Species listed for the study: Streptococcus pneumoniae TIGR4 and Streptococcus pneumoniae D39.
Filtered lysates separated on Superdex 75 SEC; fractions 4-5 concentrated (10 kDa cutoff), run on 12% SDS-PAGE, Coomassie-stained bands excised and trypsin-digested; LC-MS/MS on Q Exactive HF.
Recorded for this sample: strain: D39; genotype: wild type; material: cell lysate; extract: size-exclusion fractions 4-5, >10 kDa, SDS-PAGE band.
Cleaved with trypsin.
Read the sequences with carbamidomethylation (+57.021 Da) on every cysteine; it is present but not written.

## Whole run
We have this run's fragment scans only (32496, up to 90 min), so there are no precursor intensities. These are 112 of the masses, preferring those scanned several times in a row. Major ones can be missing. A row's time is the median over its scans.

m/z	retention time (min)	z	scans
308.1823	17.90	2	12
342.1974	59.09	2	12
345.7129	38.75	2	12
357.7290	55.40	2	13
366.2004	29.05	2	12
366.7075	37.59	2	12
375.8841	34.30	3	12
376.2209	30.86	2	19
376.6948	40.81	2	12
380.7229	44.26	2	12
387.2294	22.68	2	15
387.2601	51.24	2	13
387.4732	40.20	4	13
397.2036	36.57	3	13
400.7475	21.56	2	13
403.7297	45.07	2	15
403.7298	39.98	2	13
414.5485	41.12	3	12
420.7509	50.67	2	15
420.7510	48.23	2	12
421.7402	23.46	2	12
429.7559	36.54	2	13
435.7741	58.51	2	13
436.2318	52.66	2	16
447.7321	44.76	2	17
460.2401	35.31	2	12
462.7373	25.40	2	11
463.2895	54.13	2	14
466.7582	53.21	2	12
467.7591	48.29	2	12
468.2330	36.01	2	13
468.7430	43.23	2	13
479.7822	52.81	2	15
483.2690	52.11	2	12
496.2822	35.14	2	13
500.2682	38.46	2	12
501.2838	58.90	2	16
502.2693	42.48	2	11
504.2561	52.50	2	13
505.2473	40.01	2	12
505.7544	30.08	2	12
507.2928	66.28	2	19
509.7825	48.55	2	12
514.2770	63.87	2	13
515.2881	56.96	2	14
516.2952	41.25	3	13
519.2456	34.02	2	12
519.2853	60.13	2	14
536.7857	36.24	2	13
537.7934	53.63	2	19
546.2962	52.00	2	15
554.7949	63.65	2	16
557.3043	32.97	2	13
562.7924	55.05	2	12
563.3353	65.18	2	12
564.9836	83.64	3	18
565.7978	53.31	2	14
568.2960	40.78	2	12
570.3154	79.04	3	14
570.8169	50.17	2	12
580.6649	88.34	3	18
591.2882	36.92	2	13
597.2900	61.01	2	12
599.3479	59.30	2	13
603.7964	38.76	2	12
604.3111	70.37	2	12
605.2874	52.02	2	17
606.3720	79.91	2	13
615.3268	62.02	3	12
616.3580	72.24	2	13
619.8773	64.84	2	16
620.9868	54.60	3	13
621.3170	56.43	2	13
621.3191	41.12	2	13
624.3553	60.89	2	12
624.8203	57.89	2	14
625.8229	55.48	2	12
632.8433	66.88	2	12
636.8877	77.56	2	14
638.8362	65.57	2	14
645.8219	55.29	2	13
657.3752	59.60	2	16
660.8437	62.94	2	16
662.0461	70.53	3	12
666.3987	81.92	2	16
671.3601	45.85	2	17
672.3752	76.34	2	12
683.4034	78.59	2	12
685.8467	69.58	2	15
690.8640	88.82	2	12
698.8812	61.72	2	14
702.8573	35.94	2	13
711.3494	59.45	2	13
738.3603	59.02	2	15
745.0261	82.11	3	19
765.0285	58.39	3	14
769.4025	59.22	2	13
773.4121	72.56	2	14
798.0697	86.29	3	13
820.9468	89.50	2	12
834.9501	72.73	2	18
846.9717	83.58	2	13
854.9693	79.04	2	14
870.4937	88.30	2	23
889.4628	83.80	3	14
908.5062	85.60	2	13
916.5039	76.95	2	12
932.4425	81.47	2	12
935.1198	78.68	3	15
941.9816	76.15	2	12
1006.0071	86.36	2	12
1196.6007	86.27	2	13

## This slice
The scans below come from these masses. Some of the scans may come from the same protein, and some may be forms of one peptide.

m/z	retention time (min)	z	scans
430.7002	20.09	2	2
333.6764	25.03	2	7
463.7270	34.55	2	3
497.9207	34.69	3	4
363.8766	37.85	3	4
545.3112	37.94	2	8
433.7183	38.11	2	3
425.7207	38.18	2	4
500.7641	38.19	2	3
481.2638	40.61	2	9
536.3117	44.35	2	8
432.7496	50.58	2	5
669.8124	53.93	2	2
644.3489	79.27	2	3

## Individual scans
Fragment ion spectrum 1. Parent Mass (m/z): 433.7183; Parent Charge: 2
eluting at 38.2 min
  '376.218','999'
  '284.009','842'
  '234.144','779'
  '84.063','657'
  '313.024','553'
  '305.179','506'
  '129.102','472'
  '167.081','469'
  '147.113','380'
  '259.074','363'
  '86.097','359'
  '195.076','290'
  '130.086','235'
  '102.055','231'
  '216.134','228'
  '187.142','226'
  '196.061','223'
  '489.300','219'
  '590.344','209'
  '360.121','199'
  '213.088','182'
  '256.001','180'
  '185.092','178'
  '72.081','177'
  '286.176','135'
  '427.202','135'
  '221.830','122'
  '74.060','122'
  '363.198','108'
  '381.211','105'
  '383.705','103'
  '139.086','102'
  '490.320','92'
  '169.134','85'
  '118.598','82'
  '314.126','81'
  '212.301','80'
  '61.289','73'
Annotated peaks:
m/z 147.113: y1 +K
m/z 234.144: y2 +S
m/z 305.179: y3 +A
m/z 376.218: y4 +A
m/z 489.300: y5 +I
m/z 590.344: y6 +T
m/z 129.102: y1-H2O
m/z 130.086: y1-NH3
m/z 216.134: y2-H2O
m/z 213.088: b2-CH4SO
m/z 259.074: b2-H2O
m/z 360.121: b3-H2O
m/z 102.055: a1
m/z 286.176: internal TIA
m/z 74.060: imm. T
m/z 86.097: imm. L/I
Best candidate: EM(ox)TIAASK
Conf.: secure
Protein: DNA-binding protein HU (hup, A0A0H2ZMW4)

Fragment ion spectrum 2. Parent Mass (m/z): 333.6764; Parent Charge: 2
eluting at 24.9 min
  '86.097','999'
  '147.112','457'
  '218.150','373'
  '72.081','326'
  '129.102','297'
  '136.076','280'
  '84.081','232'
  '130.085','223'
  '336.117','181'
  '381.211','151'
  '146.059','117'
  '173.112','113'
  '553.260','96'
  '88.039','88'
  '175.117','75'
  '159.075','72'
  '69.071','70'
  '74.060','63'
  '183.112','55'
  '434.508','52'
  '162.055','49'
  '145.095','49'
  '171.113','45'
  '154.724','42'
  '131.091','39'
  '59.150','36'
Annotated peaks: no assignments
Best candidate: no peptide assigned

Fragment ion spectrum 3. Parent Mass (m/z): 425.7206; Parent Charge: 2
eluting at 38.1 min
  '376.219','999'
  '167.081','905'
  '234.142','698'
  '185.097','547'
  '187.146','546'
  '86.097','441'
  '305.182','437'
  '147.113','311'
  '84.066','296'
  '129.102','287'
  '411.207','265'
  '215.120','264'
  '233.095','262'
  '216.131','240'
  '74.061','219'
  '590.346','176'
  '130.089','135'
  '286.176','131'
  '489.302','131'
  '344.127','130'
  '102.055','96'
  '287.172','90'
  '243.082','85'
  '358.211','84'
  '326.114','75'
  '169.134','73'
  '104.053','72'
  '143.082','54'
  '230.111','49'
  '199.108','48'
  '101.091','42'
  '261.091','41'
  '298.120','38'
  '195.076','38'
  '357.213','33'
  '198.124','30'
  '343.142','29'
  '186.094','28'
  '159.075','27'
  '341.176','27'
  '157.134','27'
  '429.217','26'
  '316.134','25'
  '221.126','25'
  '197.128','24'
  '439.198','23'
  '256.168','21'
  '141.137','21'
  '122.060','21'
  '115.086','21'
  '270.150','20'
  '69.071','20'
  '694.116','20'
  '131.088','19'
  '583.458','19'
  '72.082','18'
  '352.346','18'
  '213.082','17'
Against scan 1, this peptide measures about 16.00 Da lighter. The peaks in common include that scan's y1, y2, y3, y4, y5 and y6.
Annotated peaks:
m/z 147.113: y1 +K
m/z 234.142: y2 +S
m/z 305.182: y3 +A
m/z 376.219: y4 +A
m/z 489.302: y5 +I
m/z 590.346: y6 +T
m/z 261.091: b2 +EM
m/z 129.102: y1-H2O
m/z 130.089: y1-NH3
m/z 216.131: y2-H2O
m/z 287.172: y3-H2O
m/z 358.211: y4-H2O
m/z 243.082: b2-H2O
m/z 344.127: b3-H2O
m/z 102.055: a1
m/z 233.095: a2
m/z 115.086: internal AA-CO
m/z 143.082: internal AA
m/z 159.075: internal AS
m/z 230.111: internal AAS
m/z 256.168: internal IAA
m/z 286.176: internal TIA
m/z 357.213: internal TIAA
m/z 74.061: imm. T
m/z 86.097: imm. L/I
m/z 104.053: imm. M
Best candidate: EMTIAASK
Conf.: secure
Protein: DNA-binding protein HU (hup, A0A0H2ZMW4)

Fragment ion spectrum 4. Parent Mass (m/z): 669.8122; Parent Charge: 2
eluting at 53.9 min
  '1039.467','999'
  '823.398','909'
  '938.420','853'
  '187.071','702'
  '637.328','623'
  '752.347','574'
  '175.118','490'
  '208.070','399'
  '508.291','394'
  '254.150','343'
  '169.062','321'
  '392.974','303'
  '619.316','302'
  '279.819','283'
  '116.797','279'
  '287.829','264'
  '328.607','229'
Annotated peaks:
m/z 175.118: y1 +R
m/z 508.291: y4 +YVA
m/z 637.328: y5 +E
m/z 752.347: y6 +D
m/z 823.398: y7 +A
m/z 938.420: y8 +D
m/z 1039.467: y9 +T
m/z 187.071: b2 +EG
m/z 619.316: y5-H2O
m/z 169.062: b2-H2O
Best candidate: EGITDADEYVAR
Conf.: secure
Protein: GTPase Der (der, Q04J64)

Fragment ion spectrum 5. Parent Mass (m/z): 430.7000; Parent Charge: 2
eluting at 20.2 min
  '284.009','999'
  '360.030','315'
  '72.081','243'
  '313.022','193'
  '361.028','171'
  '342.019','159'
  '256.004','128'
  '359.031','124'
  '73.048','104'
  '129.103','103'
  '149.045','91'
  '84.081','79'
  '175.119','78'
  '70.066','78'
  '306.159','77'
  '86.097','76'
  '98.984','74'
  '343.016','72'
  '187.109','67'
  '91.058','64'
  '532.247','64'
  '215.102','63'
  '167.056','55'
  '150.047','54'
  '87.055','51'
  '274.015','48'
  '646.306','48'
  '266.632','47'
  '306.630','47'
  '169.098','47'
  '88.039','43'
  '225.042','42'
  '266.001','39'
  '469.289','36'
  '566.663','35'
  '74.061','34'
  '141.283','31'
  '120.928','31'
Annotated peaks:
m/z 175.119: y1 +R
m/z 306.159: y2 +M
m/z 532.247: y4 +PE
m/z 266.632: y4++
m/z 646.306: y5 +N
m/z 215.102: b2 +VD
m/z 187.109: a2
m/z 70.066: imm. P
m/z 72.081: imm. V
m/z 87.055: imm. N
m/z 88.039: imm. D
Best candidate: VDNPEMR
Conf.: probable
Protein: GTPase Der (der, Q04J64)

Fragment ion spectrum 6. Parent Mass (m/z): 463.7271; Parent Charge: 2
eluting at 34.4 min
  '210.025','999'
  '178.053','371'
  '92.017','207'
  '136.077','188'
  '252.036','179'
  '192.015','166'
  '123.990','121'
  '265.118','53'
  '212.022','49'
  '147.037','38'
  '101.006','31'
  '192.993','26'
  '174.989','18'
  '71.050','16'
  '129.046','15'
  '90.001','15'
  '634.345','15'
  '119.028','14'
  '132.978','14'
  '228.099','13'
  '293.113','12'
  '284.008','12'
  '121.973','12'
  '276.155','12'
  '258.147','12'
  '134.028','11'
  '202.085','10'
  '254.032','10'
Annotated peaks:
m/z 276.155: y2 +EK
m/z 634.345: y6
m/z 293.113: b2 +YE
m/z 258.147: y2-H2O
m/z 265.118: a2
m/z 136.077: imm. Y
Best candidate: YEGSTLEK
Conf.: probable
Protein: LemA protein (lemA, A0A0H2ZNX9)

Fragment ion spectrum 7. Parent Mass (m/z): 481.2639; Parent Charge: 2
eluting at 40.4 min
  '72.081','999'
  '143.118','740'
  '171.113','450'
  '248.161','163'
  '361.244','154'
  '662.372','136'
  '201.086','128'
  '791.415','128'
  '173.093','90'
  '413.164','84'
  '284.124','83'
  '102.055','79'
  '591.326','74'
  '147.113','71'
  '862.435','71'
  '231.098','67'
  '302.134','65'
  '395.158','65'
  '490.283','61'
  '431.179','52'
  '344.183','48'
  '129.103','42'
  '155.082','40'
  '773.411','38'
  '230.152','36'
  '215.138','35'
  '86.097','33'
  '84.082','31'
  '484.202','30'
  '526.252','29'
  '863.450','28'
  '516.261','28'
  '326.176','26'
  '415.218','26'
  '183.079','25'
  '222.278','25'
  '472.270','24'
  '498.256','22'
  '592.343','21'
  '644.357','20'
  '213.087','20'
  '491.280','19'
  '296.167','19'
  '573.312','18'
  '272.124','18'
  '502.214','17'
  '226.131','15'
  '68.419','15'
Annotated peaks:
m/z 147.113: y1 +K
m/z 248.161: y2 +T
m/z 361.244: y3 +L
m/z 490.283: y4 +E
m/z 591.326: y5 +T
m/z 296.167: y5++
m/z 662.372: y6 +A
m/z 791.415: y7 +E
m/z 862.435: y8 +A
m/z 171.113: b2 +VA
m/z 129.103: y1-H2O
m/z 230.152: y2-H2O
m/z 472.270: y4-H2O
m/z 644.357: y6-H2O
m/z 773.411: y7-H2O
m/z 143.118: a2
m/z 155.082: internal AT-H2O
m/z 173.093: internal AT
m/z 201.086: internal AE
m/z 213.087: internal TE-H2O
m/z 215.138: internal LT
m/z 231.098: internal TE
m/z 272.124: internal AEA
m/z 284.124: internal EAT-H2O
m/z 302.134: internal EAT
m/z 344.183: internal TEL
m/z 415.218: internal ATEL
m/z 431.179: internal EATE
m/z 72.081: imm. V
m/z 84.082: imm. K-NH3
m/z 86.097: imm. L/I
m/z 102.055: imm. E
Best candidate: VAEATELTK
Conf.: secure
Protein: DNA-binding protein HU (hup, A0A0H2ZMW4)

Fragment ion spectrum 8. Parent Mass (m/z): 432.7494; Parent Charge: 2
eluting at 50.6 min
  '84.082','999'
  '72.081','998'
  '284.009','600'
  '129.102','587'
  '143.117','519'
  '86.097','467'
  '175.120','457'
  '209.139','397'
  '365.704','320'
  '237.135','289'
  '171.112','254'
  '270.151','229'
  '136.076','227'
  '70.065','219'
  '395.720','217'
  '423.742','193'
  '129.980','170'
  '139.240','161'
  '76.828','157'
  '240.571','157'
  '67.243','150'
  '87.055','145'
Annotated peaks: no assignments
Best candidate: unidentified

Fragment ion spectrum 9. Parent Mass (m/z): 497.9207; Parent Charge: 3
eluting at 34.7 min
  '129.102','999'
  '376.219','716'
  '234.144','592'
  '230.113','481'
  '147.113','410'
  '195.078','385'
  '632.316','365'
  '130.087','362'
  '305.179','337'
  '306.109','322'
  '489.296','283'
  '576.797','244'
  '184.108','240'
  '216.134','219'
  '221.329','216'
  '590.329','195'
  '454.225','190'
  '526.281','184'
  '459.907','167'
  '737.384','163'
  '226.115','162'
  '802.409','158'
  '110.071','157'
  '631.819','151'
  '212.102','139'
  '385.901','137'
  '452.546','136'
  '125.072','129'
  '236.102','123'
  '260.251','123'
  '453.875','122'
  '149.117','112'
Against scan 1, this peptide measures about 625.32 Da heavier. Recurring here: scan 1's y1, y2, y3, y4 and y5.
Annotated peaks:
m/z 147.113: y1 +K
m/z 234.144: y2 +S
m/z 305.179: y3 +A
m/z 376.219: y4 +A
m/z 489.296: y5 +I
m/z 737.384: y7 +M(ox)T
m/z 526.281: y10++ +GKE
m/z 576.797: y11++ +T
m/z 459.907: y13+++ +PQ
m/z 212.102: b2 +NP
m/z 129.102: y1-H2O
m/z 130.087: y1-NH3
m/z 216.134: y2-H2O
m/z 631.819: y12-H2O++
m/z 632.316: y12-NH3++
m/z 195.078: b2-NH3
m/z 184.108: a2
m/z 230.113: internal QT
Best candidate: NPQTGKEM(ox)TIAASK
Conf.: secure
Protein: DNA-binding protein HU (hup, A0A0H2ZMW4)

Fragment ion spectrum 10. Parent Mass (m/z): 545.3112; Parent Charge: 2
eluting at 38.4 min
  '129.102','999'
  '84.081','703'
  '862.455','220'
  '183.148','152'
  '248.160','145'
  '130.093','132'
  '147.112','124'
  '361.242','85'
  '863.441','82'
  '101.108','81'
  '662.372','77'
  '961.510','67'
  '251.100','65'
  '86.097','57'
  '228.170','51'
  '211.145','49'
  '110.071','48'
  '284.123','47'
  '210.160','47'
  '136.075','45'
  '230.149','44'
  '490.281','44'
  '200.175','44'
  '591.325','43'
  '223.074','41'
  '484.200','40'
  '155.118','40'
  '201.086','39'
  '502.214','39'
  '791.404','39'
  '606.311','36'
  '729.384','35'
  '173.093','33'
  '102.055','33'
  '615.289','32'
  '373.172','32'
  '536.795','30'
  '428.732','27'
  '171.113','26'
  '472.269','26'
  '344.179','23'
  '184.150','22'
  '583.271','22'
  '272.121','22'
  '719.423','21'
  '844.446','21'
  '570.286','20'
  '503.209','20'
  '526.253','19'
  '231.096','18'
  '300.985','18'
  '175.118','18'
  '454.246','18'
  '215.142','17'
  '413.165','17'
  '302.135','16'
Against scan 7, this peptide measures about 128.09 Da heavier. Recurring here: that scan's y1, y2, y3, y4, y5, y6 and y7.
Annotated peaks:
m/z 147.112: y1 +K
m/z 248.160: y2 +T
m/z 361.242: y3 +L
m/z 490.281: y4 +E
m/z 591.325: y5 +T
m/z 662.372: y6 +A
m/z 791.404: y7 +E
m/z 862.455: y8 +A
m/z 961.510: y9 +V
m/z 228.170: b2 +KV
m/z 729.384: b7
m/z 129.102: y1-H2O
m/z 230.149: y2-H2O
m/z 472.269: y4-H2O
m/z 844.446: y8-H2O
m/z 210.160: b2-H2O
m/z 211.145: b2-NH3
m/z 101.108: a1
m/z 200.175: a2
m/z 536.795: precursor-NH3++
m/z 272.121: internal AEA
m/z 284.123: internal EAT-H2O
m/z 302.135: internal EAT
m/z 344.179: internal TEL
m/z 373.172: internal AEAT
m/z 84.081: imm. K-NH3
m/z 86.097: imm. L/I
m/z 102.055: imm. E
Best candidate: KVAEATELTK
Conf.: secure
Protein: DNA-binding protein HU (hup, A0A0H2ZMW4)

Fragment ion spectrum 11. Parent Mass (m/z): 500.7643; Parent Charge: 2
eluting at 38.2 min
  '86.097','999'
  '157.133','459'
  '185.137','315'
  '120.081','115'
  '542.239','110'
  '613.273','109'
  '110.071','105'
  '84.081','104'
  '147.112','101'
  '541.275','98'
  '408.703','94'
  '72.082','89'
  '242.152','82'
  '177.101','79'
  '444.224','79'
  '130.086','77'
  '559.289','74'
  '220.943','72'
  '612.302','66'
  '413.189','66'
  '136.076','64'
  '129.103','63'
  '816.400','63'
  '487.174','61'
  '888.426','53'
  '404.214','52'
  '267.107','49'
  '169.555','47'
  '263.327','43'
Annotated peaks:
m/z 147.112: y1 +K
m/z 404.214: y4 +EAG
m/z 541.275: y5 +H
m/z 612.302: y6 +A
m/z 816.400: y8 +GF
m/z 408.703: y8++
m/z 444.224: y9++ +A
m/z 242.152: b3 +IAG
m/z 129.103: y1-H2O
m/z 130.086: y1-NH3
m/z 157.133: a2
m/z 267.107: internal HE
m/z 84.081: imm. K-NH3
m/z 86.097: imm. L/I
m/z 110.071: imm. H
m/z 120.081: imm. F
Best candidate: IAGFAHEAGK
Conf.: secure
Protein: GTPase Der (der, Q04J64)

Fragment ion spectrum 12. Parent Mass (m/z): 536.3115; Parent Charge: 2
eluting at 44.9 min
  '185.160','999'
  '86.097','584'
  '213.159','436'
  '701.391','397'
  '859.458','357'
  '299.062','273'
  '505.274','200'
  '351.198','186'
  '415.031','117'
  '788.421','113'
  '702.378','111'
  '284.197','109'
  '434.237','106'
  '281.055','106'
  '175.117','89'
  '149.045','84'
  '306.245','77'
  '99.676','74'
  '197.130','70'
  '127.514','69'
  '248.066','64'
Annotated peaks:
m/z 175.117: y1 +R
m/z 434.237: y4 +GTT
m/z 505.274: y5 +A
m/z 701.391: y7 +PV
m/z 351.198: y7++
m/z 788.421: y8 +S
m/z 859.458: y9 +A
m/z 213.159: b2 +VI
m/z 284.197: b3 +A
m/z 86.097: imm. L/I
Best candidate: VIASPVAGTTR
Conf.: secure
Protein: GTPase Der (der, Q04J64)

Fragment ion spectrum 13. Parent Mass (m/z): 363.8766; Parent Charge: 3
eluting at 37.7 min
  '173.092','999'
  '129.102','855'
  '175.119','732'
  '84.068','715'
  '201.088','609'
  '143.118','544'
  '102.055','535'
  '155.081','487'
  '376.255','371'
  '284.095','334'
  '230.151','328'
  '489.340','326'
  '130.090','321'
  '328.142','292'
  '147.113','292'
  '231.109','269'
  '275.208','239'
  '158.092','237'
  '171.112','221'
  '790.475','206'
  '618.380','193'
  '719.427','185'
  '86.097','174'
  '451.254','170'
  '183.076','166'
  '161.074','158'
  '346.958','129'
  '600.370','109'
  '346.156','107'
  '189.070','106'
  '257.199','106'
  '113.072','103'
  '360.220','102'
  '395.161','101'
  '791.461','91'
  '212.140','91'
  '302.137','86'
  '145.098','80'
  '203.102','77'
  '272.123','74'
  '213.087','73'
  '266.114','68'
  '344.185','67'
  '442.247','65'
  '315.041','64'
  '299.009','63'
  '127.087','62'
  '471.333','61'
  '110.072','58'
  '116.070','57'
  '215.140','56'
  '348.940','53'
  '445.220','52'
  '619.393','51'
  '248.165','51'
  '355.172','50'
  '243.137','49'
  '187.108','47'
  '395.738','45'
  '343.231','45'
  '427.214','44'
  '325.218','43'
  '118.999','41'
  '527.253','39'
Compared with scan 7, the neutral mass is about 128.09 Da heavier. Recurring here: that scan's b2 and y1. Shifted by that mass, divided by the ion's charge: scan 7's y2 to 376.255 (y3 here), y3 to 489.340 (y4 here), y4 to 618.380 (y5 here), y5 to 719.427 (y6 here), y5++ to 360.220 (y6++ here).
Annotated peaks:
m/z 147.113: y1 +K
m/z 275.208: y2 +K
m/z 376.255: y3 +T
m/z 489.340: y4 +L
m/z 618.380: y5 +E
m/z 719.427: y6 +T
m/z 360.220: y6++
m/z 790.475: y7 +A
m/z 395.738: y7++
m/z 171.112: b2 +VA
m/z 129.102: y1-H2O
m/z 257.199: y2-H2O
m/z 471.333: y4-H2O
m/z 600.370: y5-H2O
m/z 451.254: y8-H2O++
m/z 143.118: a2
m/z 272.123: internal AEA
m/z 302.137: internal EAT
m/z 344.185: internal TEL
m/z 86.097: imm. L/I
m/z 102.055: imm. E
Best candidate: VAEATELTKK
Conf.: secure
Protein: DNA-binding protein HU (hup, A0A0H2ZMW4)

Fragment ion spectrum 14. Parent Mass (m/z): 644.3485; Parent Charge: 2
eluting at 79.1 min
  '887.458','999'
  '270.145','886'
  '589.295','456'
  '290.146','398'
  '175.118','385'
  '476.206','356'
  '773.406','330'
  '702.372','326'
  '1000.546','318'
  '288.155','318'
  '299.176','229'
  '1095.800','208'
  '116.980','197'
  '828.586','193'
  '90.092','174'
Annotated peaks:
m/z 175.118: y1 +R
m/z 290.146: y2 +D
m/z 476.206: y4 +GE
m/z 589.295: y5 +L
m/z 702.372: y6 +I
m/z 773.406: y7 +A
m/z 887.458: y8 +N
m/z 1000.546: y9 +I
m/z 288.155: b3 +SSL
m/z 270.145: b3-H2O
Best candidate: SSLINAILGEDR
Conf.: secure
Protein: GTPase Der (der, Q04J64)

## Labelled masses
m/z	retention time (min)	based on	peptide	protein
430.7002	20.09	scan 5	VDNPEMR	der
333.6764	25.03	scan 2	unassigned	-
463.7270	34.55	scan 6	YEGSTLEK	lemA
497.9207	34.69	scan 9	NPQTGKEM(ox)TIAASK	hup
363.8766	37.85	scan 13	VAEATELTKK	hup
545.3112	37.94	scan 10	KVAEATELTK	hup
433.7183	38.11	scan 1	EM(ox)TIAASK	hup
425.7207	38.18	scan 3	EMTIAASK	hup
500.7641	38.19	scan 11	IAGFAHEAGK	der
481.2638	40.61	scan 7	VAEATELTK	hup
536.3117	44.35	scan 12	VIASPVAGTTR	der
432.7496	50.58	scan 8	unassigned	-
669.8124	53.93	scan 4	EGITDADEYVAR	der
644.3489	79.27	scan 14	SSLINAILGEDR	der

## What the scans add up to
- Scans 1, 3, 7, 9, 10 and 13: 5 peptides of DNA-binding protein HU (hup, A0A0H2ZMW4). These scans cover residues 10-20 and 63-76 of its 91 residues.
- Scans 4, 5, 11, 12 and 14: 5 peptides of GTPase Der (der, Q04J64). These scans cover residues 94-105, 121-127, 188-210 and 278-287 of its 436 residues.